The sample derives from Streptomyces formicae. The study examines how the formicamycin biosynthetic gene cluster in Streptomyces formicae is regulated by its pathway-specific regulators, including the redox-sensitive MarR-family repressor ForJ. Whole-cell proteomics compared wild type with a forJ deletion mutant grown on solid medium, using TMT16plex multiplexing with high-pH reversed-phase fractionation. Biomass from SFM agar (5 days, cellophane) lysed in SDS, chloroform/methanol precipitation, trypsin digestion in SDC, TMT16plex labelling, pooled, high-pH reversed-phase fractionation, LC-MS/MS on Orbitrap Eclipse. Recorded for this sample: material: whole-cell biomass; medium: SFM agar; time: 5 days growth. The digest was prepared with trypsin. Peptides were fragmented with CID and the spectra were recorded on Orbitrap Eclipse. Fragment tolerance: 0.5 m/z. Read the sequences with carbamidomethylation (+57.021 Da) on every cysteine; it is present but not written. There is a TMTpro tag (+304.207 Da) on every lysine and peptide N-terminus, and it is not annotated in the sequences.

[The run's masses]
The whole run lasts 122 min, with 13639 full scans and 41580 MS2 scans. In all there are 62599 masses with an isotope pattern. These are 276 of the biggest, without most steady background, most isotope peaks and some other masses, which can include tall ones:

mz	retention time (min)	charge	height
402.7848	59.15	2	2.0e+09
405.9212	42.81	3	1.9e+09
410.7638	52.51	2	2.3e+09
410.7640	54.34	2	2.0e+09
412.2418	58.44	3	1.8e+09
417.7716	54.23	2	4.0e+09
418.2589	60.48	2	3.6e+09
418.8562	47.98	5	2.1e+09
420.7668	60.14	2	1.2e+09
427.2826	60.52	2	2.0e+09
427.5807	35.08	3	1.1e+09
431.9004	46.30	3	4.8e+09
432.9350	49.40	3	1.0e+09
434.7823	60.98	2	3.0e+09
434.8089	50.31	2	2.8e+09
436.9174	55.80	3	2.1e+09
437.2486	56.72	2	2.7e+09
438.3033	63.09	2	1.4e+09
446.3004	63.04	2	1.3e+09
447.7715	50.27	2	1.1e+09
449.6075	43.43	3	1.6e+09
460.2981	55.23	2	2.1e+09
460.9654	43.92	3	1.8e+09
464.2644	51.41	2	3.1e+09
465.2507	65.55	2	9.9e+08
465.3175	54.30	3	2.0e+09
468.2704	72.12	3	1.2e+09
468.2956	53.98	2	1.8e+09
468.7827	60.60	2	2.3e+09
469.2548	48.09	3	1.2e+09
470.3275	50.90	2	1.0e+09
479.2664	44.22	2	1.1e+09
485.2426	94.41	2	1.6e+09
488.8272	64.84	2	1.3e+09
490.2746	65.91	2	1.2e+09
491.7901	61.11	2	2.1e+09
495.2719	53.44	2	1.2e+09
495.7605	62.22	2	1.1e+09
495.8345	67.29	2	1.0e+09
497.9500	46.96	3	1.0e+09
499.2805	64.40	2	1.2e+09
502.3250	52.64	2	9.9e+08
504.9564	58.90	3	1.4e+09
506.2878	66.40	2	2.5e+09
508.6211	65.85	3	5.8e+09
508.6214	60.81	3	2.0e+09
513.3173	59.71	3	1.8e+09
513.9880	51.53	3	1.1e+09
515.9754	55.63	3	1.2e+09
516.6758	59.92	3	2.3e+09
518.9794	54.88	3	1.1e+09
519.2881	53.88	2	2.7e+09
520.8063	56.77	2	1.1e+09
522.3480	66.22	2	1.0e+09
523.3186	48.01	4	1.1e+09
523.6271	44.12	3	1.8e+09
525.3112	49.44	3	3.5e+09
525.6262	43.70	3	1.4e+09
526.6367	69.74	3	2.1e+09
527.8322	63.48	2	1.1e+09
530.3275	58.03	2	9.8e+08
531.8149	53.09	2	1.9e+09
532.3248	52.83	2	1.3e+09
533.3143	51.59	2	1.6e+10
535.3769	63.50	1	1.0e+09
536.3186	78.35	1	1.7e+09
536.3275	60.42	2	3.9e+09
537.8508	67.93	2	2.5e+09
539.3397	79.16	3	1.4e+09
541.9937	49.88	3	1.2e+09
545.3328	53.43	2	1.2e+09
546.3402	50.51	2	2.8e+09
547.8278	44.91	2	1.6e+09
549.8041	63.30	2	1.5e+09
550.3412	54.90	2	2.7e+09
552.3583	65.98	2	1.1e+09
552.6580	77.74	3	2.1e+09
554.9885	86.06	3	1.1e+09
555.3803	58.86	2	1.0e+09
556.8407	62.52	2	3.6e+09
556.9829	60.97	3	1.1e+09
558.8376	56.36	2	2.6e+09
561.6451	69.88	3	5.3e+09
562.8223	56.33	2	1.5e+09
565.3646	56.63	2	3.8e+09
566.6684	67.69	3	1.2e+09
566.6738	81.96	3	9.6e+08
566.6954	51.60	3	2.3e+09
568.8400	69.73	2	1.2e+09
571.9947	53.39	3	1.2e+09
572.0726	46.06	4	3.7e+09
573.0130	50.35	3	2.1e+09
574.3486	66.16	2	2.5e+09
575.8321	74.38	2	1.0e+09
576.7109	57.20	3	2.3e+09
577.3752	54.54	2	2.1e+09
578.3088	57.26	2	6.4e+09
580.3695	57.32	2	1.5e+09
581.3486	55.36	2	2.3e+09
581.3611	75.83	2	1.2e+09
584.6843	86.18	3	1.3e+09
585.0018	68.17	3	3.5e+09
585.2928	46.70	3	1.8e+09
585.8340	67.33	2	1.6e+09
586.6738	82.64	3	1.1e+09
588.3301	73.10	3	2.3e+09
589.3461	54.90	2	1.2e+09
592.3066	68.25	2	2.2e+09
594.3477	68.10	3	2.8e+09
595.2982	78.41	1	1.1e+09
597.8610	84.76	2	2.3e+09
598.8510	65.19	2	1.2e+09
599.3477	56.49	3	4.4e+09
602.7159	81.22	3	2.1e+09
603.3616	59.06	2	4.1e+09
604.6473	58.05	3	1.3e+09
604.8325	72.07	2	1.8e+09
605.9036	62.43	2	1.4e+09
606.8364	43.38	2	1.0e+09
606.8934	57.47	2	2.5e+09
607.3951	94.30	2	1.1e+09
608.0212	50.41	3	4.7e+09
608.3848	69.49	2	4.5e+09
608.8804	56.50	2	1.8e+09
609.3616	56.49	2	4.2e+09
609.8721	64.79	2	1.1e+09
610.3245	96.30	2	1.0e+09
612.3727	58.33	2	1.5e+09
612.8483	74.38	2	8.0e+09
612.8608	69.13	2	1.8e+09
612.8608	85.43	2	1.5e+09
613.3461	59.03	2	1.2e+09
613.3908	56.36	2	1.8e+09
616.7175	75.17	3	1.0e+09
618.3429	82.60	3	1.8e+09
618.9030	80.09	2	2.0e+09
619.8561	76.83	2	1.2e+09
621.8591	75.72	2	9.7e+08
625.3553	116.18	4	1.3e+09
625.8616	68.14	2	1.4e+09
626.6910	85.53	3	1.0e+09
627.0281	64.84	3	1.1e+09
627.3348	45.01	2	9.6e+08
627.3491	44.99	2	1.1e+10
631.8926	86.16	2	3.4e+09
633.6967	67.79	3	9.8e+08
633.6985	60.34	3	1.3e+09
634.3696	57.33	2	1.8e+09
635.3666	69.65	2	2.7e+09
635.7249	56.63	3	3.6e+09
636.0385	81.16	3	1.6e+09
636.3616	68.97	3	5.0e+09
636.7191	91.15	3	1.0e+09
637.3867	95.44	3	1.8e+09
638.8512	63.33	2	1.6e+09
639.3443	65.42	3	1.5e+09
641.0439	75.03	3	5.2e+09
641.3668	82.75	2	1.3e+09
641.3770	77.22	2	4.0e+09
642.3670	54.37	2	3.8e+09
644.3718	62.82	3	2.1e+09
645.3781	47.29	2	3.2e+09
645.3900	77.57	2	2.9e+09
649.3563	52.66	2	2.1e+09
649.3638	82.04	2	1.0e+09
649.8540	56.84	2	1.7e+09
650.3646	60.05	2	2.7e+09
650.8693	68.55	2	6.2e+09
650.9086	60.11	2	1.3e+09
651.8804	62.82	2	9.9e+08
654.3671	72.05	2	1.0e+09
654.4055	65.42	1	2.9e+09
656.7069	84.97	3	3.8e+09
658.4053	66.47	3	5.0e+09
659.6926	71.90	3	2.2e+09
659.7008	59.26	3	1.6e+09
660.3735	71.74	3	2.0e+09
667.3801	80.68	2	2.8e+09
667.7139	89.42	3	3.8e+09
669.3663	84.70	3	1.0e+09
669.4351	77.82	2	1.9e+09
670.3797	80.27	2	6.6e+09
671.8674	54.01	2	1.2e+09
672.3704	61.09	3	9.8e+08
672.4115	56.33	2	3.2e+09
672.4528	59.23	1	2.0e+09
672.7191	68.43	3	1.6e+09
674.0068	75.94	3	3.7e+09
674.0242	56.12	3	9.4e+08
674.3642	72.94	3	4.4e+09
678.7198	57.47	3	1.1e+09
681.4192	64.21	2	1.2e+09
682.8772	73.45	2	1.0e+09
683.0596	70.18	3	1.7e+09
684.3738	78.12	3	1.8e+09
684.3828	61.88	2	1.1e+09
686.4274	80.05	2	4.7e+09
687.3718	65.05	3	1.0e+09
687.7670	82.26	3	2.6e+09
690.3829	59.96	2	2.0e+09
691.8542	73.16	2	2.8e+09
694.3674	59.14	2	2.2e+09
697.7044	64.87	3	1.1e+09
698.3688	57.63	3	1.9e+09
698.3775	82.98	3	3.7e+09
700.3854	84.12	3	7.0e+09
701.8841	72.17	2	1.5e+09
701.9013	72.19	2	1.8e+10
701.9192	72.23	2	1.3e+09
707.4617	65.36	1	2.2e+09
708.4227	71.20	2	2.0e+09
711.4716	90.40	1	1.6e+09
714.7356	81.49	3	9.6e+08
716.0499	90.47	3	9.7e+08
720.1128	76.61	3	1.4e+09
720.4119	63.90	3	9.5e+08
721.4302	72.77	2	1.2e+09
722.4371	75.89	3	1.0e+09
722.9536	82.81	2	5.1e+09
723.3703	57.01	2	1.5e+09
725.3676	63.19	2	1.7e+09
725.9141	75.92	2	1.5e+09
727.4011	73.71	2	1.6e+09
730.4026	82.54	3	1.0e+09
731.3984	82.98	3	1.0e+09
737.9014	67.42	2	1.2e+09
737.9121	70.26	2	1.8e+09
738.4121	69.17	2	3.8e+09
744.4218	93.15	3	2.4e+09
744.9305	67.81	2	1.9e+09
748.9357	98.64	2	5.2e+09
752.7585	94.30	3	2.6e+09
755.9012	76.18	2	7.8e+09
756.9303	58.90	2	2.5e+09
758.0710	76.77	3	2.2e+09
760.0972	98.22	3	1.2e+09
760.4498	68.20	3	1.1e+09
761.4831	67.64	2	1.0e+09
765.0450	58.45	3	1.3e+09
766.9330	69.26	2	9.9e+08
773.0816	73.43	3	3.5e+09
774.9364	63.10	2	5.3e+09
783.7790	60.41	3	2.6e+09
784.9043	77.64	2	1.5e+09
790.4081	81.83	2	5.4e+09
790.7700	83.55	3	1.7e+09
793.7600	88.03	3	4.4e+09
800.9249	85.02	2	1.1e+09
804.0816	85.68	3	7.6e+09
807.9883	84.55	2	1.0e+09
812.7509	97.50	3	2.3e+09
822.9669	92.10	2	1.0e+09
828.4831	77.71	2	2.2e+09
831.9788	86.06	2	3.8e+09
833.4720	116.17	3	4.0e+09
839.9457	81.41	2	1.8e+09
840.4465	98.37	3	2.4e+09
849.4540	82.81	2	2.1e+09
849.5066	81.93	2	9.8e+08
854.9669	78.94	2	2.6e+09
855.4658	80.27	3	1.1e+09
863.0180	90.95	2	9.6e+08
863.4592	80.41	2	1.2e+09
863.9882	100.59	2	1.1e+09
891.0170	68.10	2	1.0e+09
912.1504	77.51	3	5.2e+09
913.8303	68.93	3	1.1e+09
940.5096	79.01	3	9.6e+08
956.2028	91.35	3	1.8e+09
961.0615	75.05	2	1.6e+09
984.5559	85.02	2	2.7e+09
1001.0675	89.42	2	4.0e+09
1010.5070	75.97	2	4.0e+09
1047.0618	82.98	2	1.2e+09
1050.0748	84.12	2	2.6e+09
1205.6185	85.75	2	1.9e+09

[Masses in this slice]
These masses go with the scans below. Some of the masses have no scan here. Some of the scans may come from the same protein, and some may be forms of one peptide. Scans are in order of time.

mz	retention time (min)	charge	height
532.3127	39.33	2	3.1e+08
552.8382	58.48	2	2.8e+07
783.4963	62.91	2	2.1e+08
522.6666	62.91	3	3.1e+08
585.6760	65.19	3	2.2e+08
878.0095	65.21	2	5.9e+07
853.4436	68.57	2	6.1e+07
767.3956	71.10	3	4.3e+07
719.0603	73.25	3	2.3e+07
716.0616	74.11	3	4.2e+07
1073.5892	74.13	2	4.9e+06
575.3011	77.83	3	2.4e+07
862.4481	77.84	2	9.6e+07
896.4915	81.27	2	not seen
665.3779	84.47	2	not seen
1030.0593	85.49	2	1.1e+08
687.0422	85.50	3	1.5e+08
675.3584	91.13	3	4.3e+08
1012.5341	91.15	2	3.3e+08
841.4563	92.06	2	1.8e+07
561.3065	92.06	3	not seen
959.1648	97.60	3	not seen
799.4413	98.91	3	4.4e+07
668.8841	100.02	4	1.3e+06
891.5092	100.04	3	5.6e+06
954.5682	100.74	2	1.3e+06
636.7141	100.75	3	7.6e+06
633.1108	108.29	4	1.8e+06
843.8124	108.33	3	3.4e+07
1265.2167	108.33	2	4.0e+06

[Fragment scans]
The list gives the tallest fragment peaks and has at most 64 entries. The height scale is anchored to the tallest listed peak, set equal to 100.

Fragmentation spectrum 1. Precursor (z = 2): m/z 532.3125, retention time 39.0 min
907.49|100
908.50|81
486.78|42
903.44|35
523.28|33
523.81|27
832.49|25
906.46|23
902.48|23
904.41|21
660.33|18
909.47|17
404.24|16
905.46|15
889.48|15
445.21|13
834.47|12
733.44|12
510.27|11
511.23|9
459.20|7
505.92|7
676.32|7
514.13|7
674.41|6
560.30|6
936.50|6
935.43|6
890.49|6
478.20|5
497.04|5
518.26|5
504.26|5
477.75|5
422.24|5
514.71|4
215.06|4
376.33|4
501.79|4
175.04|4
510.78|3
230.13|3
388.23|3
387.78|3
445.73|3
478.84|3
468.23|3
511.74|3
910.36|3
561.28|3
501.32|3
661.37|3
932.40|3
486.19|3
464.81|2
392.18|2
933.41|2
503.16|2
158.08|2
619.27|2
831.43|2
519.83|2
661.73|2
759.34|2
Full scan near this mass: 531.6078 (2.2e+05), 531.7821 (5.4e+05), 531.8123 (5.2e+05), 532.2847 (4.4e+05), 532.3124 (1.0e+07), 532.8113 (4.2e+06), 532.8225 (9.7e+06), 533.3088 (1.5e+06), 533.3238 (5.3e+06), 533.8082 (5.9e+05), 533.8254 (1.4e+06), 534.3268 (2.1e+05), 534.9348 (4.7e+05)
Possible sequences: {"VNTGGVGR": 0.99}
Source protein: Formaldehyde dehydrogenase MscR, NAD/mycothiol-dependent / S-nitrosomycothiol reductase MscR (KY5_1139, A0A291Q3T2)
Fragment annotation: y1 175.04; y4 388.23; y5 445.21; y7 660.33; b1 404.24; b2 518.26; b3 619.27; b4 676.32; b5 733.44; b6 832.49; b7 889.48; y1-NH3 158.08; y2-NH3 215.06; b2-NH3 501.32; a1 376.33; precursor-H2O^2+ 523.28; y7 iso1 661.37; b7 iso1 890.49

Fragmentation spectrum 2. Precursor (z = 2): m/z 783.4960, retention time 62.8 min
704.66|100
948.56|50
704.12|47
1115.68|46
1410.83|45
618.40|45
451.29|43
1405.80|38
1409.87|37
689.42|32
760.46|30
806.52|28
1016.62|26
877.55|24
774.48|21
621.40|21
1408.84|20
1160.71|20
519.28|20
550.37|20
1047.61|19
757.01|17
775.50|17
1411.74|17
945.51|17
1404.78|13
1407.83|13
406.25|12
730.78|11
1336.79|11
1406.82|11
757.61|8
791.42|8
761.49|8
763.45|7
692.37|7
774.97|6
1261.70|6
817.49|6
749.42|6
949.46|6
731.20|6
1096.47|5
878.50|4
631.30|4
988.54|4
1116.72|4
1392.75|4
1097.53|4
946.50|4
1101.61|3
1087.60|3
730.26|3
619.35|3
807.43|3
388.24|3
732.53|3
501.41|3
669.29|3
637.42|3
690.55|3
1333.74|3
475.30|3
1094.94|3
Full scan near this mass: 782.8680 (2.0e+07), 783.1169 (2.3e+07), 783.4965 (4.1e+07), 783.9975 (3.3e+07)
Possible sequences: {"TLVAAGQAVK": 0.99}
Source protein: Formaldehyde dehydrogenase MscR, NAD/mycothiol-dependent / S-nitrosomycothiol reductase MscR (KY5_1139, A0A291Q3T2)
Fragment annotation: y1 451.29; y2 550.37; y3 621.40; y4 749.42; y5 806.52; y6 877.55; y7 948.56; y8 1047.61; y9 1160.71; b1 406.25; b2 519.28; b3 618.40; b4 689.42; b5 760.46; b6 817.49; b7 945.51; b8 1016.62; b9 1115.68; b2-H2O 501.41; a8 988.54; a9 1087.60; precursor-H2O^2+ 774.48; b3 iso1 619.35; b4 iso1 690.55; b5 iso1 761.49; y5 iso1 807.43; y6 iso1 878.50; b7 iso1 946.50; y7 iso1 949.46; b9 iso1 1116.72

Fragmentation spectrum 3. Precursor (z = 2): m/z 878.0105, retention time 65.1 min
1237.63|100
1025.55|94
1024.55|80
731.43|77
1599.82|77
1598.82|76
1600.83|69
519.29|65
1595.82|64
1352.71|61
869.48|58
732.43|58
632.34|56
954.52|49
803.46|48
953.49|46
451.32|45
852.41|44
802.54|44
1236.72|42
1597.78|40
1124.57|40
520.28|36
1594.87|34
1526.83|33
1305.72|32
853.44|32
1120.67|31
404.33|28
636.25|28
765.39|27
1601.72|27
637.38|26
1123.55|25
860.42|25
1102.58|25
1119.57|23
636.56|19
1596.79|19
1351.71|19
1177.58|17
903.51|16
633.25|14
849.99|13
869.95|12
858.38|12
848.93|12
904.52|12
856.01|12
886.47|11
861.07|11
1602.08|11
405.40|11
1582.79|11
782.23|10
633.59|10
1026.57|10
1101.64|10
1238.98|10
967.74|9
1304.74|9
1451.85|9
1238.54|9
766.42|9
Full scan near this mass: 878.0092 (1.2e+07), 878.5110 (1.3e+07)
Possible sequences: {"VDLVATSEGQK": 0.99}
Source protein: MaoC family protein (KY5_4770, A0A291QDZ2)
Fragment annotation: y1 451.32; y3 636.25; y4 765.39; y5 852.41; y6 953.49; y7 1024.55; y8 1123.55; y9 1236.72; y10 1351.71; b1 404.33; b2 519.29; b3 632.34; b4 731.43; b5 802.54; b6 903.51; b8 1119.57; b10 1304.74; b8-H2O 1101.64; precursor-H2O^2+ 869.48; precursor-NH3^2+ 869.95; b1 iso1 405.40; b3 iso1 633.25; y4 iso1 766.42; b6 iso1 904.52

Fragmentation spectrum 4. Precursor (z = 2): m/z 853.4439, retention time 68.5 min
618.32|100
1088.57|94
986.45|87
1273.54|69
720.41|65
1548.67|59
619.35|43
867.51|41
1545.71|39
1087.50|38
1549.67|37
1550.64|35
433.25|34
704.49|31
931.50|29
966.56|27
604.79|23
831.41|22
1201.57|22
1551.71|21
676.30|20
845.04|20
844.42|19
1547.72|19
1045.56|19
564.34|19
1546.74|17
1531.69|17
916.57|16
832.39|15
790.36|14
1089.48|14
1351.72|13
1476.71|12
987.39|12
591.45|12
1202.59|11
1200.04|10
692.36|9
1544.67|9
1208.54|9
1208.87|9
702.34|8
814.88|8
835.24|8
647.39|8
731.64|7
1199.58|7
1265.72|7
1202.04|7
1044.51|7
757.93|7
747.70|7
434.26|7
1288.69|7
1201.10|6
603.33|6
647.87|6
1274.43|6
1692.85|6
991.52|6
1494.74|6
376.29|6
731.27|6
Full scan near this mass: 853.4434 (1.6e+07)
Possible sequences: {"QWTPVGDLSGGER": 0.99}
Source protein: ATPase component of ABC transporter with duplicated ATPase domains (KY5_3347c, A0A291QA66)
Fragment annotation: y6 618.32; y8 790.36; y10 986.45; y11 1087.50; y12 1273.54; b1 433.25; b3 720.41; b5 916.57; b7 1088.57; b8 1201.57; b9 1288.69; b12 1531.69; b3-H2O 702.34; a2 591.45; a3 692.36; precursor-H2O^2+ 844.42; b1 iso1 434.26; y10 iso1 987.39; b7 iso1 1089.48; y12 iso1 1274.43

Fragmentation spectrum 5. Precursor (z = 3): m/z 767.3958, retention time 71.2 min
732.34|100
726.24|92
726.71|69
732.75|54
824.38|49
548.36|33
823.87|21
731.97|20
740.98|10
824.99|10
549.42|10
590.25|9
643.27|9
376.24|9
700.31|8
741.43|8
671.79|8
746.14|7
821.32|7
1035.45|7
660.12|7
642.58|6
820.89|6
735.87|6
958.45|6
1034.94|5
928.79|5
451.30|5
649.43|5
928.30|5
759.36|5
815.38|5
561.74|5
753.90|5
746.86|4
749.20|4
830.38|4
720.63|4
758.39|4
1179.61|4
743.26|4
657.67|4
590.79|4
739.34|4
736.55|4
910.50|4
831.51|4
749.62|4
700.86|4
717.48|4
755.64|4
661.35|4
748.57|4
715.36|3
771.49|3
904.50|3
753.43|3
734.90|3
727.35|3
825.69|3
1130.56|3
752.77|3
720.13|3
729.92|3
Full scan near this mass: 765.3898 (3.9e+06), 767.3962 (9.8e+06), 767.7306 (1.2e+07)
Possible sequences: {"LIGCGVM[Oxidation]AGYGAAVNTGGVGR": 0.90}
Source protein: Formaldehyde dehydrogenase MscR, NAD/mycothiol-dependent / S-nitrosomycothiol reductase MscR (KY5_1139, A0A291Q3T2)
Fragment annotation: y8 759.36; y9 830.38; y10^2+ 451.30; y11 958.45; b6 904.50; b9 1179.61; b11^2+ 700.31; y7-NH3 643.27; y8-H2O 741.43; b12-H2O^2+ 726.71; y13^2+ or b9^2+ 590.25

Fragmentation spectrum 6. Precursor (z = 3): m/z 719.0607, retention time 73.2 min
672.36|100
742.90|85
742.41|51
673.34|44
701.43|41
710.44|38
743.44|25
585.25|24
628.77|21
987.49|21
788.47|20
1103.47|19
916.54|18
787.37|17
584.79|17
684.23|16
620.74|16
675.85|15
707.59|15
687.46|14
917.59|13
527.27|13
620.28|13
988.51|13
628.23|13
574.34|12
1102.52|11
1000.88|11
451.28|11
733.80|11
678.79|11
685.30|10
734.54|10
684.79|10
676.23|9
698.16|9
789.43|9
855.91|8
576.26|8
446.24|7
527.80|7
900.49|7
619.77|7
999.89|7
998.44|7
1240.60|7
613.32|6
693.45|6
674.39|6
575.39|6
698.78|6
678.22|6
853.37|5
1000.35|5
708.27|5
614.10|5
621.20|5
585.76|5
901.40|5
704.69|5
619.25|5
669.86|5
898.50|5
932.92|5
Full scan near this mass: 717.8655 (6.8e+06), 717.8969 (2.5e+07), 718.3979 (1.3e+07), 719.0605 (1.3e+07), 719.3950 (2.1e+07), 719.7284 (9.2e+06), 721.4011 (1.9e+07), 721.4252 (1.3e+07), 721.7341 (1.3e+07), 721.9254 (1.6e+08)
Possible sequences: {"LGVLTQHDSLDPEATVR": 0.99}
Source protein: ATPase component of ABC transporter with duplicated ATPase domains (KY5_3347c, A0A291QA66)
Fragment annotation: y4 446.24; y6 672.36; y7 787.37; y8 900.49; y9 987.49; y10 1102.52; y11^2+ 620.74; y12^2+ 684.23; b3 574.34; b4 687.46; b5 788.47; b6 916.54; b7^2+ 527.27; b8^2+ 585.25; b9^2+ 628.77; b11^2+ 742.90; b13^2+ 855.91; b6-H2O 898.50; y6 iso1 673.34; b5 iso1 789.43; y8 iso1 901.40; b6 iso1 917.59; y9 iso1 988.51

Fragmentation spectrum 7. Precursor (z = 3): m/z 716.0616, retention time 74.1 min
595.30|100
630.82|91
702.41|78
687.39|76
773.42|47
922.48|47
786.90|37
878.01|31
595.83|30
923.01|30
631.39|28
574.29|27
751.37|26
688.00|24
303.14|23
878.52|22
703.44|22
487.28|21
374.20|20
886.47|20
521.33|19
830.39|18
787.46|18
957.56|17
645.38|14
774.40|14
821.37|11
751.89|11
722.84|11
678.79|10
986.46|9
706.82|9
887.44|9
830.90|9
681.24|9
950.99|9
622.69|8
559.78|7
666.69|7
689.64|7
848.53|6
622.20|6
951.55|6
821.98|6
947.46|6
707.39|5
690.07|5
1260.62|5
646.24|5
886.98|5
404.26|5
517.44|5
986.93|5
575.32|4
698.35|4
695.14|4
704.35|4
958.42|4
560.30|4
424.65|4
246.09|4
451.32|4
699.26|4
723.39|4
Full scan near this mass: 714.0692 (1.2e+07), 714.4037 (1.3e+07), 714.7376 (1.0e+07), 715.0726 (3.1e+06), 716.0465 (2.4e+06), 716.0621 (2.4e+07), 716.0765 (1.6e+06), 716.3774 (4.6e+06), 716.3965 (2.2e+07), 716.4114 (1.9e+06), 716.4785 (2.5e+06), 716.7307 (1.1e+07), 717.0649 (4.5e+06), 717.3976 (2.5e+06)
Possible sequences: {"VIGCGGVGNAAIAGASLAGAR": 0.99}
Source protein: Formaldehyde dehydrogenase MscR, NAD/mycothiol-dependent / S-nitrosomycothiol reductase MscR (KY5_1139, A0A291Q3T2)
Fragment annotation: y2 246.09; y3 303.14; y4 374.20; y5 487.28; y6 574.29; y7 645.38; y8 702.41; y9 773.42; y10 886.47; y11 957.56; y17^2+ 706.82; b1 404.26; b2 517.44; b6 848.53; b7 947.46; b10^2+ 595.30; b11 1260.62; b11^2+ 630.82; b12^2+ 687.39; b13^2+ 722.84; b14^2+ 751.37; b16^2+ 830.90; b17^2+ 886.98; b18^2+ 922.48; b19^2+ 950.99; b16-H2O^2+ 821.37; b17-H2O^2+ 878.01; y18^2+ or b15^2+ 786.90; b20^2+ or b8-H2O 986.46; y6 iso1 575.32; y7 iso1 646.24; y8 iso1 703.44; y9 iso1 774.40; y11 iso1 958.42

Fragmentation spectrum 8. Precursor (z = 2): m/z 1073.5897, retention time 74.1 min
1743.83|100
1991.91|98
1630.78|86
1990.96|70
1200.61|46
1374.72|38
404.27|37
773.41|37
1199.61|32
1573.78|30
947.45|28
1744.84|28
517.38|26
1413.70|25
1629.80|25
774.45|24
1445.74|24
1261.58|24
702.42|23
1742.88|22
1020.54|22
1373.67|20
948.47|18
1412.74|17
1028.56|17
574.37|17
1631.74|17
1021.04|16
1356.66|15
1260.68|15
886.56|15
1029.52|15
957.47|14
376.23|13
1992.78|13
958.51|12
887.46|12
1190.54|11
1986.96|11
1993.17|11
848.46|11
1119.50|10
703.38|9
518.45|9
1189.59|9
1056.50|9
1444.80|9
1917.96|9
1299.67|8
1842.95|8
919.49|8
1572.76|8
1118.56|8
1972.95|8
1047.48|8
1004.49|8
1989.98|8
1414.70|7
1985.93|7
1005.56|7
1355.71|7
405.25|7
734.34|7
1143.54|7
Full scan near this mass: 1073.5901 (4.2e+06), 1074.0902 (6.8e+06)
Same neutral mass as scan 7, in a different charge state and at about the same time. Shared peaks include scan 7's b2, b6, b7, b11, y8, y9, y10 and y11.
Possible sequences: {"VIGCGGVGNAAIAGASLAGAR": 0.99}
Source protein: Formaldehyde dehydrogenase MscR, NAD/mycothiol-dependent / S-nitrosomycothiol reductase MscR (KY5_1139, A0A291Q3T2)
Fragment annotation: y8 702.42; y9 773.41; y10 886.56; y11 957.47; y12 1028.56; y14 1199.61; y17 1412.74; y18 1572.76; y19 1629.80; y20 1742.88; b1 404.27; b2 517.38; b4 734.34; b6 848.46; b7 947.45; b8 1004.49; b9 1118.56; b10 1189.59; b11 1260.68; b12 1373.67; b13 1444.80; b12-NH3 1356.66; a1 376.23; a7 919.49; b3 or y6 574.37; b1 iso1 405.25; b2 iso1 518.45; y8 iso1 703.38; y9 iso1 774.45; b7 iso1 948.47

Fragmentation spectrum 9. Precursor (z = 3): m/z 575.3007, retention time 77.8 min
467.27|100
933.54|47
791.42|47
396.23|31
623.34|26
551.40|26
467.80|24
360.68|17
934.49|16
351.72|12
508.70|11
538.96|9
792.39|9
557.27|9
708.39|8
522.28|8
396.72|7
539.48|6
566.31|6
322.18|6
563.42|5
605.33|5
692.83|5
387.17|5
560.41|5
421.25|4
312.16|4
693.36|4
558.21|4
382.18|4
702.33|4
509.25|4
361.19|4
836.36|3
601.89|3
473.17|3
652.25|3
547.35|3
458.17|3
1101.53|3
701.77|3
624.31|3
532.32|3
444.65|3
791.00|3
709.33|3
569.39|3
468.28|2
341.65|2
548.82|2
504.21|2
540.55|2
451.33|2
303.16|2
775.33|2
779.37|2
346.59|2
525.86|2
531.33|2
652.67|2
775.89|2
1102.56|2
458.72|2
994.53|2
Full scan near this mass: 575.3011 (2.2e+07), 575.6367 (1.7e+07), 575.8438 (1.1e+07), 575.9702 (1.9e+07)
Possible sequences: {"GCTPAPGAWTVFR": 0.99}
Source protein: Methionyl-tRNA formyltransferase (fmt, A0A291Q3C6)
Fragment annotation: y2 322.18; y3 421.25; y5 708.39; y6 779.37; y7 836.36; y8 933.54; y8^2+ 467.27; y10 1101.53; y10^2+ 551.40; b3 623.34; b4^2+ 360.68; b5 791.42; b5^2+ 396.23; b8^2+ 508.70; b3-H2O 605.33; b3 iso1 624.31; y5 iso1 709.33; b5 iso1 792.39; y8 iso1 934.49; y10 iso1 1102.56

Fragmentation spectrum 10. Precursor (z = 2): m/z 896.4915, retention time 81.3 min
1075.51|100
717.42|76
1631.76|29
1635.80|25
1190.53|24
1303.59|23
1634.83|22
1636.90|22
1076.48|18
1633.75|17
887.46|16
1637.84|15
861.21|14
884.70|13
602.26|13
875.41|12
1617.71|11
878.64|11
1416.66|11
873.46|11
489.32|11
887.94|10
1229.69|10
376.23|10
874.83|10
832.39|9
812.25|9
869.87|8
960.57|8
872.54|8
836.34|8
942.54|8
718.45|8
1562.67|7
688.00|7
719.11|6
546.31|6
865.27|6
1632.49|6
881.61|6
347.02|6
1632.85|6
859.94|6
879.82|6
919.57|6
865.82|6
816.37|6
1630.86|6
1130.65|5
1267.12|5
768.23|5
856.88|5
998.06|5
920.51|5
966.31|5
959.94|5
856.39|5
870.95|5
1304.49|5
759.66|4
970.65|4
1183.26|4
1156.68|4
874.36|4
Possible sequences: {"ALLDGVSLGVSEGDR": 0.99}
Source protein: ATPase component of ABC transporter with duplicated ATPase domains (KY5_3347c, A0A291QA66)
Fragment annotation: y3 347.02; y8 832.39; y11 1075.51; y12 1190.53; y13 1303.59; y14 1416.66; b1 376.23; b2 489.32; b3 602.26; b4 717.42; b6 873.46; b7 960.57; b9 1130.65; b10 1229.69; b14 1617.71; y5-NH3 546.31; b7-H2O 942.54; precursor-H2O^2+ 887.46; b4 iso1 718.45; b6 iso1 874.36; y11 iso1 1076.48; y13 iso1 1304.49

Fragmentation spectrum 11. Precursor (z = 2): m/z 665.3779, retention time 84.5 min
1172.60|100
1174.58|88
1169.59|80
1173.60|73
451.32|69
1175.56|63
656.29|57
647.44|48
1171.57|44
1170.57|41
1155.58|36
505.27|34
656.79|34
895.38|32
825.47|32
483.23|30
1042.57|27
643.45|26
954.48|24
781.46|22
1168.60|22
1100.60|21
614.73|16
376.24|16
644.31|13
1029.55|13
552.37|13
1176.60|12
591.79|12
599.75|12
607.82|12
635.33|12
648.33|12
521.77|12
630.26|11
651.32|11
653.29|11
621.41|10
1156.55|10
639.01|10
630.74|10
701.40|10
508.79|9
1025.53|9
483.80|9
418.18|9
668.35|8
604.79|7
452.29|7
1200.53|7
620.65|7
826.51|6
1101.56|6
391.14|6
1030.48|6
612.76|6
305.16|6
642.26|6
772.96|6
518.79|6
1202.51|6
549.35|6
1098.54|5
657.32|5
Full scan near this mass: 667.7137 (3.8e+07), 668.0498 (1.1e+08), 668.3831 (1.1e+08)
Possible sequences: {"AEYLNFLR": 0.99}
Source protein: RNA helicase (KY5_3880, A0A291QBF1)
Fragment annotation: y4 549.35; y6 825.47; y7 954.48; b1 376.24; b2 505.27; b3 668.35; b4 781.46; b5 895.38; b6 1042.57; b7 1155.58; y3-NH3 418.18; b3-NH3 651.32; b6-NH3 1025.53; precursor-H2O^2+ 656.29; y6 iso1 826.51; b7 iso1 1156.55

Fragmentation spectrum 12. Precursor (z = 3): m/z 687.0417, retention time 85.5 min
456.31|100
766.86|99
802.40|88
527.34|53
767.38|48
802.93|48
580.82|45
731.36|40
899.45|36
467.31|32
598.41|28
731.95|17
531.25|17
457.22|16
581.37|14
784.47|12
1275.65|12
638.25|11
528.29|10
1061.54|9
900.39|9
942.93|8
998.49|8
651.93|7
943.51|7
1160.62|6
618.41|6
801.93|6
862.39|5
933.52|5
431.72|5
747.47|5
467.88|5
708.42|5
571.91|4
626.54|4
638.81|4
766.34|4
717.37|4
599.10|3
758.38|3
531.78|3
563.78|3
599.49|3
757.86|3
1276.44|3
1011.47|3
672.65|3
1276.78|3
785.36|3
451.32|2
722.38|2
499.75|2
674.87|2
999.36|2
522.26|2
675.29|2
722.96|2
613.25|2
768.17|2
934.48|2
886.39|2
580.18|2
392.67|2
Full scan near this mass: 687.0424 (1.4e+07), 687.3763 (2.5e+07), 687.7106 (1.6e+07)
Possible sequences: {"LTVEDAQVDWAAPALR": 0.99}
Source protein: Methionyl-tRNA formyltransferase (fmt, A0A291Q3C6)
Fragment annotation: y4 456.31; y5 527.34; y6 598.41; y7 784.47; y8 899.45; y9 998.49; y9^2+ 499.75; y10^2+ 563.78; b3 618.41; b4 747.47; b5 862.39; b6 933.52; b6^2+ 467.31; b7 1061.54; b7^2+ 531.25; b8 1160.62; b8^2+ 580.82; b9 1275.65; b9^2+ 638.25; b10^2+ 731.36; b11^2+ 766.86; b12^2+ 802.40; b15^2+ 942.93; b8-H2O^2+ 571.91; b10-H2O^2+ 722.38; b11-H2O^2+ 757.86; y4 iso1 457.22; y5 iso1 528.29; y7 iso1 785.36; y8 iso1 900.39; b6 iso1 934.48; y9 iso1 999.36

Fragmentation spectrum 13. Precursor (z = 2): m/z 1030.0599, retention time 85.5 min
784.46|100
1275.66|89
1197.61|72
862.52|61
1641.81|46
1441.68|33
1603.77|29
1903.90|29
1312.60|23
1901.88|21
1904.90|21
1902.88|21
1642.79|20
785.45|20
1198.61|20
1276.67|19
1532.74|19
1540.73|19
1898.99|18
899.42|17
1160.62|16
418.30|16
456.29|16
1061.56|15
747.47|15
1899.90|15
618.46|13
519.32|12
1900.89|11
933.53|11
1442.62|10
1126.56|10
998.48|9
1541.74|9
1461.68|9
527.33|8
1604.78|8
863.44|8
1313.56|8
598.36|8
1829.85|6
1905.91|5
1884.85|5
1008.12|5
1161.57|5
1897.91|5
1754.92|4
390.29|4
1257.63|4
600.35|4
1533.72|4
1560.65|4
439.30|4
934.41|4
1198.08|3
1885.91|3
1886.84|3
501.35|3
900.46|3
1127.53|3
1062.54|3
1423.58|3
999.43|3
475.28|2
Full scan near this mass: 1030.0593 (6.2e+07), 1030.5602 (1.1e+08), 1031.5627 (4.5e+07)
Same neutral mass as scan 12, in a different charge state and at about the same time. Shared peaks include scan 12's b8, b9, y4, y5, y6, y7, y8 and y9.
Possible sequences: {"LTVEDAQVDWAAPALR": 0.99}
Source protein: Methionyl-tRNA formyltransferase (fmt, A0A291Q3C6)
Fragment annotation: y4 456.29; y5 527.33; y6 598.36; y7 784.46; y8 899.42; y9 998.48; y10 1126.56; y11 1197.61; y12 1312.60; y13 1441.68; y14 1540.73; y15 1641.81; b1 418.30; b2 519.32; b3 618.46; b4 747.47; b5 862.52; b6 933.53; b7 1061.56; b8 1160.62; b9 1275.66; b10 1461.68; b11 1532.74; b12 1603.77; b15 1884.85; y4-NH3 439.30; y13-H2O 1423.58; b2-H2O 501.35; b3-H2O 600.35; b9-H2O 1257.63; b14-NH3 1754.92; a1 390.29; y7 iso1 785.45; b5 iso1 863.44; y8 iso1 900.46; b6 iso1 934.41; y9 iso1 999.43; b7 iso1 1062.54; y10 iso1 1127.53; b8 iso1 1161.57; b9 iso1 1276.67; y12 iso1 1313.56; y13 iso1 1442.62; b11 iso1 1533.72; y14 iso1 1541.74; b12 iso1 1604.78; y15 iso1 1642.79; b15 iso1 1885.91

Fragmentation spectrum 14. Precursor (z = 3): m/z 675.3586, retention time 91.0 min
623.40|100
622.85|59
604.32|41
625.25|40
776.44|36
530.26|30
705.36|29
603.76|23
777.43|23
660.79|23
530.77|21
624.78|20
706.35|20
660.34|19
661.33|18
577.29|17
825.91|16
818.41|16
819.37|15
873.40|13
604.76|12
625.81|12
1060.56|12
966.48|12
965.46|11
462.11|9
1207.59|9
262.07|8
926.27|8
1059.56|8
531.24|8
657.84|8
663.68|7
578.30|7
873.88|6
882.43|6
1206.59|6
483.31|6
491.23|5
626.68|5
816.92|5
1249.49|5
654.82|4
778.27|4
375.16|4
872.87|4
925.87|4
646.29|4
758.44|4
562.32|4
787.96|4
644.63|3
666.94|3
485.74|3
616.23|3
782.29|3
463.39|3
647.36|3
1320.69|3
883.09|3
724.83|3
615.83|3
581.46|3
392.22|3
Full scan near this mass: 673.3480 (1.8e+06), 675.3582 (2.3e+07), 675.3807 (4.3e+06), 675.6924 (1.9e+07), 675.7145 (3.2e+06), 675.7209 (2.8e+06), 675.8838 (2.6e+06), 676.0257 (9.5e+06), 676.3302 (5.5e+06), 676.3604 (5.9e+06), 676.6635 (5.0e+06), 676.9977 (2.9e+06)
Possible sequences: {"SVGLDPDAFIQDSLSR": 0.99}
Source protein: dTDP-4-dehydrorhamnose 3,5-epimerase (KY5_0148c, A0A291Q0Z2)
Fragment annotation: y2 262.07; y3 375.16; y4 462.11; y5 577.29; y6 705.36; y7 818.41; y8 965.46; y8^2+ 483.31; y11^2+ 625.25; b1 392.22; b2 491.23; b5 776.44; b6 873.40; b8 1059.56; b8^2+ 530.26; b9 1206.59; b9^2+ 604.32; b10^2+ 660.79; b13^2+ 825.91; y11-H2O^2+ 615.83; a2 463.39; y5 iso1 578.30; b5 iso1 777.43

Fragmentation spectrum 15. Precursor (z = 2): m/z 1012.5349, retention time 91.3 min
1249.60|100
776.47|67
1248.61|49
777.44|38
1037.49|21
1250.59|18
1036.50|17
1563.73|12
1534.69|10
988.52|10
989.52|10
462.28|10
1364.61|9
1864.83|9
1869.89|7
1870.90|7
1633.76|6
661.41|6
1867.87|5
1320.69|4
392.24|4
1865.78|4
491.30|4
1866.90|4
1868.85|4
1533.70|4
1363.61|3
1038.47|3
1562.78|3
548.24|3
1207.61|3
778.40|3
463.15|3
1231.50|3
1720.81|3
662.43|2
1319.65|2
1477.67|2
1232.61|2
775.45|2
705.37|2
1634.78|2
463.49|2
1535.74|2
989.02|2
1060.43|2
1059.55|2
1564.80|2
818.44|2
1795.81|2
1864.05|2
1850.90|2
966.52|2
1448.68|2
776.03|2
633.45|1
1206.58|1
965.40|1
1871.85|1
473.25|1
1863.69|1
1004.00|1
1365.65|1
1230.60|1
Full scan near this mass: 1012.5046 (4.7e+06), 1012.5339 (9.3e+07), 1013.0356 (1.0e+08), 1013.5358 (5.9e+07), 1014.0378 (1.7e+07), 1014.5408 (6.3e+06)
The same neutral mass as scan 14, in a different charge state and at about the same time. Shared peaks include that scan's b1, b2, b5, b8, b9, y4, y6 and y7.
Possible sequences: {"SVGLDPDAFIQDSLSR": 0.99}
Source protein: dTDP-4-dehydrorhamnose 3,5-epimerase (KY5_0148c, A0A291Q0Z2)
Fragment annotation: y4 462.28; y6 705.37; y7 818.44; y9 1036.50; y11 1248.61; y12 1363.61; y14 1533.70; b1 392.24; b2 491.30; b3 548.24; b4 661.41; b5 776.47; b7 988.52; b8 1059.55; b9 1206.58; b10 1319.65; b12 1562.78; y11-H2O 1230.60; y11-NH3 1231.50; b2-H2O 473.25; y4 iso1 463.15; b4 iso1 662.43; b5 iso1 777.44; y11-NH3 iso1 1232.61

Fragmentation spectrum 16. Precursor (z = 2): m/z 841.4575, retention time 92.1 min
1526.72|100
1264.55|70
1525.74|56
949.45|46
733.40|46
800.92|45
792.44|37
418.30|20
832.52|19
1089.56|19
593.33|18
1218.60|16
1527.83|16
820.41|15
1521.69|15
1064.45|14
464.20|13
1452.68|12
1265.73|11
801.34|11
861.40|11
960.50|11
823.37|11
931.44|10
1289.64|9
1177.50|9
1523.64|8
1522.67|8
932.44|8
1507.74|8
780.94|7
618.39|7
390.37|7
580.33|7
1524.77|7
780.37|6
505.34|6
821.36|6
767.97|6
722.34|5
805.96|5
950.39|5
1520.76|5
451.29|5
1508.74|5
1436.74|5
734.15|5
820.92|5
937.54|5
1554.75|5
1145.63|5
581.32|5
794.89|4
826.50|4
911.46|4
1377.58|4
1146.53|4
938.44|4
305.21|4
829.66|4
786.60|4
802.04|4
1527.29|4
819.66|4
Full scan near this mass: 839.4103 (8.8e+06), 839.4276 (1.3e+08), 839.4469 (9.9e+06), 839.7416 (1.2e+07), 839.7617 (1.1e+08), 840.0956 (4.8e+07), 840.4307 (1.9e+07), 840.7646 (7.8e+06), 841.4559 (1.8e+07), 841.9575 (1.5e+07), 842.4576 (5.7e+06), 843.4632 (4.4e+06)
Possible sequences: {"ISLDQVEEAFAR": 0.99}
Source protein: Formaldehyde dehydrogenase MscR, NAD/mycothiol-dependent / S-nitrosomycothiol reductase MscR (KY5_1139, A0A291Q3T2)
Fragment annotation: y4 464.20; y5 593.33; y6 722.34; y8 949.45; y9 1064.45; y10 1177.50; y11 1264.55; b1 418.30; b2 505.34; b3 618.39; b4 733.40; b5 861.40; b6 960.50; b7 1089.56; b8 1218.60; b9 1289.64; b10 1436.74; b11 1507.74; y8-H2O 931.44; a1 390.37; precursor-H2O^2+ 832.52; y8 iso1 950.39; y11 iso1 1265.73; b11 iso1 1508.74

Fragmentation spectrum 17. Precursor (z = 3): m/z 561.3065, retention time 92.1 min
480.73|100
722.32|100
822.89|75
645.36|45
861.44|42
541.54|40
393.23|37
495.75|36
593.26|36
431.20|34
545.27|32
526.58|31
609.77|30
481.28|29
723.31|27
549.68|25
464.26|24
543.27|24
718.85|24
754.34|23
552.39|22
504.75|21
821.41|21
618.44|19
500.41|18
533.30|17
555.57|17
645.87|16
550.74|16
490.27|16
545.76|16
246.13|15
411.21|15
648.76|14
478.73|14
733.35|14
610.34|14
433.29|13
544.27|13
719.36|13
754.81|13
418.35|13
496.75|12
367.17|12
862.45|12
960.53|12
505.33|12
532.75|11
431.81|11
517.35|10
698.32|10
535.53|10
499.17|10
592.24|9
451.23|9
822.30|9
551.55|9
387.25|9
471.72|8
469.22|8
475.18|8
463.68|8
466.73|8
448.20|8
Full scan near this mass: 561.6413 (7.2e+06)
Same neutral mass as scan 16, at another charge and at about the same time. The peaks in common include scan 16's b2, b3, b4, b5, b6, y4, y5 and y6.
Possible sequences: {"ISLDQVEEAFAR": 0.99}
Source protein: Formaldehyde dehydrogenase MscR, NAD/mycothiol-dependent / S-nitrosomycothiol reductase MscR (KY5_1139, A0A291Q3T2)
Fragment annotation: y2 246.13; y3 393.23; y4 464.26; y5 593.26; y6 722.32; y7 821.41; y7^2+ 411.21; y8^2+ 475.18; y9^2+ 532.75; b1 418.35; b2 505.33; b3 618.44; b4 733.35; b5 861.44; b6 960.53; b6^2+ 480.73; b7^2+ 545.27; b8^2+ 609.77; b9^2+ 645.36; b10^2+ 718.85; b11^2+ 754.34; precursor-H2O^3+ 555.57; y6 iso1 723.31; y7 iso1 822.30; b5 iso1 862.45

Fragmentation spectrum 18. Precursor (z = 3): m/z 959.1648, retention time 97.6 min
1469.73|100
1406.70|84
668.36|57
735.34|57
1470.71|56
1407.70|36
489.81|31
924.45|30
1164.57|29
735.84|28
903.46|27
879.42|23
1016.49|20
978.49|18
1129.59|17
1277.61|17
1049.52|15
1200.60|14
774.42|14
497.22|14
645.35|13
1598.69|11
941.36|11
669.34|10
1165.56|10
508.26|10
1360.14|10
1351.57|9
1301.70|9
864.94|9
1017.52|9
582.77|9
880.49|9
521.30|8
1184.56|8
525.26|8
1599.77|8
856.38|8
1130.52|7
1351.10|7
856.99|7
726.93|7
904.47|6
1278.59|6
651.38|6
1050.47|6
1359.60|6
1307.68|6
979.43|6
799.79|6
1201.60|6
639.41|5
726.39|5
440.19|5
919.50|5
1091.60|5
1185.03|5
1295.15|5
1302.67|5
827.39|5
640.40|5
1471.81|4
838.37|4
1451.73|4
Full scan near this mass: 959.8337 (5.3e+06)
Possible sequences: {"SEFPNVADLEPATALLEEHGYLR": 0.99}
Source protein: DNA primase, phage-associated (KY5_2582, A0A291Q741)
Fragment annotation: y4 508.26; y5 645.35; y6 774.42; y7 903.46; y8 1016.49; y9 1129.59; y10 1200.60; y11 1301.70; y11^2+ 651.38; y13 1469.73; y13^2+ 735.34; y14 1598.69; y14^2+ 799.79; y15^2+ 856.38; b2 521.30; b3 668.36; b5 879.42; b6 978.49; b6^2+ 489.81; b7 1049.52; b8 1164.57; b8^2+ 582.77; b9 1277.61; b10 1406.70; b13^2+ 838.37; b19^2+ 1184.56; b22^2+ 1351.57; y13-H2O 1451.73; y13-H2O^2+ 726.39; b14-H2O^2+ 864.94; b3 iso1 669.34; b5 iso1 880.49; y7 iso1 904.47; b6 iso1 979.43; y8 iso1 1017.52; b7 iso1 1050.47; y9 iso1 1130.52; b8 iso1 1165.56; y10 iso1 1201.60; b9 iso1 1278.59; y11 iso1 1302.67; b10 iso1 1407.70; y13 iso1 1470.71; y14 iso1 1599.77

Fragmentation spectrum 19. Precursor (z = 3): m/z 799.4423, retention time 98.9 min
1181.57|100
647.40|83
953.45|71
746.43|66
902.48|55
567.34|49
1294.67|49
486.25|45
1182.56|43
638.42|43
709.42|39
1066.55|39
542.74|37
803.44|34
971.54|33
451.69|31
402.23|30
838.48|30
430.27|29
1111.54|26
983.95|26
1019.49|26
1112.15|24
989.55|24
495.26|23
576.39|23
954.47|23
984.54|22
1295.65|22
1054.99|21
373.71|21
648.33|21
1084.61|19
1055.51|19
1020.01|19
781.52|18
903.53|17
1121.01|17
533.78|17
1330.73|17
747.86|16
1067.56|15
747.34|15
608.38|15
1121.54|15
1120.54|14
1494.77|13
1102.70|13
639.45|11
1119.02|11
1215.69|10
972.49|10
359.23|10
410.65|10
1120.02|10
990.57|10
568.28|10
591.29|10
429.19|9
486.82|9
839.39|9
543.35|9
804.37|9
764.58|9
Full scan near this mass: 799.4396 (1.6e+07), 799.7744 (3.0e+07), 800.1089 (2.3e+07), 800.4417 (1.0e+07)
Possible sequences: {"EAAAVGVSLLDLDEAAHAALR": 0.99}
Source protein: Methionine aminopeptidase (map, A0A291QJN1)
Fragment annotation: y3 359.23; y4 430.27; y5 567.34; y6 638.42; y7 709.42; y8 838.48; y9 953.45; y10 1066.55; y10^2+ 533.78; y11 1181.57; y11^2+ 591.29; y12 1294.67; y14 1494.77; y14^2+ 747.86; b3 576.39; b4 647.40; b5 746.43; b6 803.44; b6^2+ 402.23; b7 902.48; b8 989.55; b10 1215.69; b10^2+ 608.38; b11 1330.73; b17^2+ 983.95; b18^2+ 1019.49; b19^2+ 1054.99; b20^2+ 1111.54; b8-H2O 971.54; b9-H2O 1084.61; b9 or b20-H2O^2+ 1102.70; y5 iso1 568.28; y6 iso1 639.45; b4 iso1 648.33; b5 iso1 747.34; b6 iso1 804.37; y8 iso1 839.39; b7 iso1 903.53; y9 iso1 954.47; b8-H2O iso1 972.49; b8 iso1 990.57; y10 iso1 1067.56; y11 iso1 1182.56; y12 iso1 1295.65

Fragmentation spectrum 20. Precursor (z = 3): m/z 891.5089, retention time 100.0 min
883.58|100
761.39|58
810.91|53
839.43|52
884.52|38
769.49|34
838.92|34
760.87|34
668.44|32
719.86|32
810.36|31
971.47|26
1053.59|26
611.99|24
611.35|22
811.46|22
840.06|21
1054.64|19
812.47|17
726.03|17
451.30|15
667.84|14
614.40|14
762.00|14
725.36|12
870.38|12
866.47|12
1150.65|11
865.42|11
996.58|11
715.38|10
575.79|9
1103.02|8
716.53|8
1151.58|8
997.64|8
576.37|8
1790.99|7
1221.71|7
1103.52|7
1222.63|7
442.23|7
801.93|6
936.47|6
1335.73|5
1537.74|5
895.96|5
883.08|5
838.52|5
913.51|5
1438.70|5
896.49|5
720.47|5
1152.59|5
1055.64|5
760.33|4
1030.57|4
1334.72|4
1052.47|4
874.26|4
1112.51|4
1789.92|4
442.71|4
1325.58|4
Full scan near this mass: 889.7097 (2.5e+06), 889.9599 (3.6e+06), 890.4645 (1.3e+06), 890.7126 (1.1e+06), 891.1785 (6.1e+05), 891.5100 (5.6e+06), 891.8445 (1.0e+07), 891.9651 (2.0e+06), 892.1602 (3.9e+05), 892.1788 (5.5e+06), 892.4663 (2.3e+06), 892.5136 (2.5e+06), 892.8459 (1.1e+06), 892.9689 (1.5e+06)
Possible sequences: {"LTGGFGVDVAIDAVGIPATYK": 0.99}
Source protein: Formaldehyde dehydrogenase MscR, NAD/mycothiol-dependent / S-nitrosomycothiol reductase MscR (KY5_1139, A0A291Q3T2)
Fragment annotation: y1 451.30; y2 614.40; y3 715.38; y5 883.58; y5^2+ 442.23; y6 996.58; y7 1053.59; b3 576.37; b7 936.47; b9 1150.65; b9^2+ 575.79; b10 1221.71; b10^2+ 611.35; b11 1334.72; b11^2+ 667.84; b12^2+ 725.36; b13^2+ 761.39; b14^2+ 810.91; b15^2+ 839.43; b16 1789.92; y4-NH3 769.49; y5-H2O 865.42; y5-NH3 866.47; b20-H2O^2+ or b20-NH3^2+ 1103.02; y5 iso1 884.52; y6 iso1 997.64; y7 iso1 1054.64; b9 iso1 1151.58; b10 iso1 1222.63

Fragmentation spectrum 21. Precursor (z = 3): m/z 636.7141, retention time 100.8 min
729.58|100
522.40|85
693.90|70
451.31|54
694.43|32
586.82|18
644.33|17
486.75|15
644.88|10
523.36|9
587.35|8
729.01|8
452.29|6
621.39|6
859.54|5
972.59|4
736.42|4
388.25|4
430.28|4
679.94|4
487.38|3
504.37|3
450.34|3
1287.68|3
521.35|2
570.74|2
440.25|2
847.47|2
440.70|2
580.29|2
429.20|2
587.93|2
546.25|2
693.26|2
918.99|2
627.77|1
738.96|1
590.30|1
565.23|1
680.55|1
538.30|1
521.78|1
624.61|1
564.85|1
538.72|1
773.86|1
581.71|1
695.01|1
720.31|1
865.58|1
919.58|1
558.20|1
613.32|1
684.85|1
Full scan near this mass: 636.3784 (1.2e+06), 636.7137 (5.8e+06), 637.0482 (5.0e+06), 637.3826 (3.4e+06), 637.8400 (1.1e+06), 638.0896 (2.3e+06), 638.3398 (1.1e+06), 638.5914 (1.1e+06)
Possible sequences: {"AAVLAEIAEDVAK": 0.99}
Source protein: RNA helicase (KY5_3880, A0A291QBF1)
Fragment annotation: y1 451.31; y3 621.39; y4 736.42; b6 859.54; b7 972.59; b7^2+ 486.75; b9^2+ 586.82; b10 1287.68; b10^2+ 644.33; b11^2+ 693.90; b12^2+ 729.58; y2-H2O 504.37; y2 or b8^2+ 522.40; y1 iso1 452.29

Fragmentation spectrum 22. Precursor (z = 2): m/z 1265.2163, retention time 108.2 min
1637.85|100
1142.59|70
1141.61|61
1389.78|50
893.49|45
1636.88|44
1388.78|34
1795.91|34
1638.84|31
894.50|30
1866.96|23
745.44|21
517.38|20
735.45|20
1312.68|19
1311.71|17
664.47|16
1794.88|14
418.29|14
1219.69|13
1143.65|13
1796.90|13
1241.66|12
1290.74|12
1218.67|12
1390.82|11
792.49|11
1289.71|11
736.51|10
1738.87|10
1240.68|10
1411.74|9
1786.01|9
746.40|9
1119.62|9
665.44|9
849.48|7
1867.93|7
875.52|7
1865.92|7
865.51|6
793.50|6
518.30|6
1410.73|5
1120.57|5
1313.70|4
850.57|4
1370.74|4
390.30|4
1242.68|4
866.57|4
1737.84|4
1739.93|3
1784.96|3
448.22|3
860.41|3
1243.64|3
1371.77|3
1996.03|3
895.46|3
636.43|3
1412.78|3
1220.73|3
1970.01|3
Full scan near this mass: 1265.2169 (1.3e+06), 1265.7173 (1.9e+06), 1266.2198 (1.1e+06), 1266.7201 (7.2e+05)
Possible sequences: {"LVFAGTPEVAVPALDALIASDR": 0.99}
Source protein: Methionyl-tRNA formyltransferase (fmt, A0A291Q3C6)
Fragment annotation: y4 448.22; y7 745.44; y8 860.41; y11 1141.61; y12 1240.68; y13 1311.71; y14 1410.73; y16 1636.88; y17 1737.84; y18 1794.88; y19 1865.92; b1 418.29; b2 517.38; b3 664.47; b4 735.45; b5 792.49; b6 893.49; b8 1119.62; b9 1218.67; b10 1289.71; b11 1388.78; b15 1784.96; y20-NH3 1996.03; b6-H2O 875.52; b11-H2O 1370.74; a1 390.30; a3 636.43; a6 865.51; b2 iso1 518.30; b3 iso1 665.44; b4 iso1 736.51; y7 iso1 746.40; b5 iso1 793.50; b6 iso1 894.50; b8 iso1 1120.57

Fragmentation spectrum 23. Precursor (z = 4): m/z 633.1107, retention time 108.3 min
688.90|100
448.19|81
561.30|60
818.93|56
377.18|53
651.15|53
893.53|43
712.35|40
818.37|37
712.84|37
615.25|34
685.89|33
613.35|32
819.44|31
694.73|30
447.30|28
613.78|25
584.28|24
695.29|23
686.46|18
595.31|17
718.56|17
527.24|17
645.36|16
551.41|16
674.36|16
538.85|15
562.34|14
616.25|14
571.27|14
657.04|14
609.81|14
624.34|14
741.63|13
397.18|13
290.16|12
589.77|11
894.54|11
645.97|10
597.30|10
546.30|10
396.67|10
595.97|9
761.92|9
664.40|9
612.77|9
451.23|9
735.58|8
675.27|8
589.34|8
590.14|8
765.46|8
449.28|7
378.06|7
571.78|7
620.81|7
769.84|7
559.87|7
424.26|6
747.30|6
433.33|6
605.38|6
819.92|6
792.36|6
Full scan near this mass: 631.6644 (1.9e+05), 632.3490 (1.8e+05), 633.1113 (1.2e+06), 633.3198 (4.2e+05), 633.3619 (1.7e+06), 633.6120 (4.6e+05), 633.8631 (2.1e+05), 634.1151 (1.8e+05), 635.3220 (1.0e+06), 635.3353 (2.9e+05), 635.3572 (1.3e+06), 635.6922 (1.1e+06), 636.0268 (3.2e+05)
The same neutral mass as scan 22, at another charge and at about the same time. Recurring here: scan 22's b3, b4, b5, b6 and y4.
Possible sequences: {"LVFAGTPEVAVPALDALIASDR": 0.99}
Source protein: Methionyl-tRNA formyltransferase (fmt, A0A291Q3C6)
Fragment annotation: y2 290.16; y3 377.18; y4 448.19; y5 561.30; y6 674.36; y11^2+ 571.27; y12^2+ 620.81; y16^2+ 818.93; b3 664.40; b4 735.58; b5 792.36; b6 893.53; b11^2+ 695.29; b11-H2O^2+ 685.89; y3 iso1 378.06; y4 iso1 449.28; y5 iso1 562.34; y6 iso1 675.27; b6 iso1 894.54

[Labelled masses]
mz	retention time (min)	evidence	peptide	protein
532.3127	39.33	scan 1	VNTGGVGR	Formaldehyde dehydrogenase MscR, NAD/mycothiol-dependent / S-nitrosomycothiol reductase MscR (A0A291Q3T2)
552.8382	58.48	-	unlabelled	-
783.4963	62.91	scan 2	TLVAAGQAVK	Formaldehyde dehydrogenase MscR, NAD/mycothiol-dependent / S-nitrosomycothiol reductase MscR (A0A291Q3T2)
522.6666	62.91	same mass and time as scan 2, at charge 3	TLVAAGQAVK	Formaldehyde dehydrogenase MscR, NAD/mycothiol-dependent / S-nitrosomycothiol reductase MscR (A0A291Q3T2)
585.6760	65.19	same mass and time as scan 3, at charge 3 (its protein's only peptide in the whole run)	VDLVATSEGQK	MaoC family protein (A0A291QDZ2) (rests on one peptide)
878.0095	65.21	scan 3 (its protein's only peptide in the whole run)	VDLVATSEGQK	MaoC family protein (A0A291QDZ2) (rests on one peptide)
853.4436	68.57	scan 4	QWTPVGDLSGGER	ATPase component of ABC transporter with duplicated ATPase domains (A0A291QA66)
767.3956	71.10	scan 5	LIGCGVM[Oxidation]AGYGAAVNTGGVGR	Formaldehyde dehydrogenase MscR, NAD/mycothiol-dependent / S-nitrosomycothiol reductase MscR (A0A291Q3T2)
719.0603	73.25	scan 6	LGVLTQHDSLDPEATVR	ATPase component of ABC transporter with duplicated ATPase domains (A0A291QA66)
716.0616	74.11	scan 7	VIGCGGVGNAAIAGASLAGAR	Formaldehyde dehydrogenase MscR, NAD/mycothiol-dependent / S-nitrosomycothiol reductase MscR (A0A291Q3T2)
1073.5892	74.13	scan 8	VIGCGGVGNAAIAGASLAGAR	Formaldehyde dehydrogenase MscR, NAD/mycothiol-dependent / S-nitrosomycothiol reductase MscR (A0A291Q3T2)
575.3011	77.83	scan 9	GCTPAPGAWTVFR	fmt
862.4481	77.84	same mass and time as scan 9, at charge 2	GCTPAPGAWTVFR	fmt
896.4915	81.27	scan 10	ALLDGVSLGVSEGDR	ATPase component of ABC transporter with duplicated ATPase domains (A0A291QA66)
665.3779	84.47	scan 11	AEYLNFLR	RNA helicase (A0A291QBF1)
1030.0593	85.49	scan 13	LTVEDAQVDWAAPALR	fmt
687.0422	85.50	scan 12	LTVEDAQVDWAAPALR	fmt
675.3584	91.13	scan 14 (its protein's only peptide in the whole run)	SVGLDPDAFIQDSLSR	dTDP-4-dehydrorhamnose 3,5-epimerase (A0A291Q0Z2) (rests on one peptide)
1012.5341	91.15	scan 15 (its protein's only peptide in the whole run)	SVGLDPDAFIQDSLSR	dTDP-4-dehydrorhamnose 3,5-epimerase (A0A291Q0Z2) (rests on one peptide)
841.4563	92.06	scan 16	ISLDQVEEAFAR	Formaldehyde dehydrogenase MscR, NAD/mycothiol-dependent / S-nitrosomycothiol reductase MscR (A0A291Q3T2)
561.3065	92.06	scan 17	ISLDQVEEAFAR	Formaldehyde dehydrogenase MscR, NAD/mycothiol-dependent / S-nitrosomycothiol reductase MscR (A0A291Q3T2)
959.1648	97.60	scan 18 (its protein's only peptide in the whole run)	SEFPNVADLEPATALLEEHGYLR	DNA primase, phage-associated (A0A291Q741) (rests on one peptide)
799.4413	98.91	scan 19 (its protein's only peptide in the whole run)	EAAAVGVSLLDLDEAAHAALR	map (rests on one peptide)
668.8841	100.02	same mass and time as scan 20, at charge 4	LTGGFGVDVAIDAVGIPATYK	Formaldehyde dehydrogenase MscR, NAD/mycothiol-dependent / S-nitrosomycothiol reductase MscR (A0A291Q3T2)
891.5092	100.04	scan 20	LTGGFGVDVAIDAVGIPATYK	Formaldehyde dehydrogenase MscR, NAD/mycothiol-dependent / S-nitrosomycothiol reductase MscR (A0A291Q3T2)
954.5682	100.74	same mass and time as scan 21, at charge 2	AAVLAEIAEDVAK	RNA helicase (A0A291QBF1)
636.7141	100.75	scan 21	AAVLAEIAEDVAK	RNA helicase (A0A291QBF1)
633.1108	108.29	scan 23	LVFAGTPEVAVPALDALIASDR	fmt
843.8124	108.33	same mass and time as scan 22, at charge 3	LVFAGTPEVAVPALDALIASDR	fmt
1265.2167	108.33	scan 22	LVFAGTPEVAVPALDALIASDR	fmt

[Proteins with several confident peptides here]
- Scans 1, 2, 5, 7, 8, 16, 17 and 20: 6 peptides of Formaldehyde dehydrogenase MscR, NAD/mycothiol-dependent / S-nitrosomycothiol reductase MscR (KY5_1139, A0A291Q3T2). These scans cover residues 138-147, 159-179, 185-205, 243-263 and 337-348 of its 361 residues.
- Scans 4, 6 and 10: 3 peptides of ATPase component of ABC transporter with duplicated ATPase domains (KY5_3347c, A0A291QA66). These scans cover residues 19-33, 70-86 and 412-424 of its 602 residues.
- Scans 9, 12, 13, 22 and 23: 3 peptides of Methionyl-tRNA formyltransferase (fmt, A0A291Q3C6). These scans cover residues 3-24, 205-220 and 227-239 of its 314 residues.
- Scans 11 and 21: 2 peptides of RNA helicase (KY5_3880, A0A291QBF1). These scans cover residues 44-56 and 585-592 of its 1327 residues.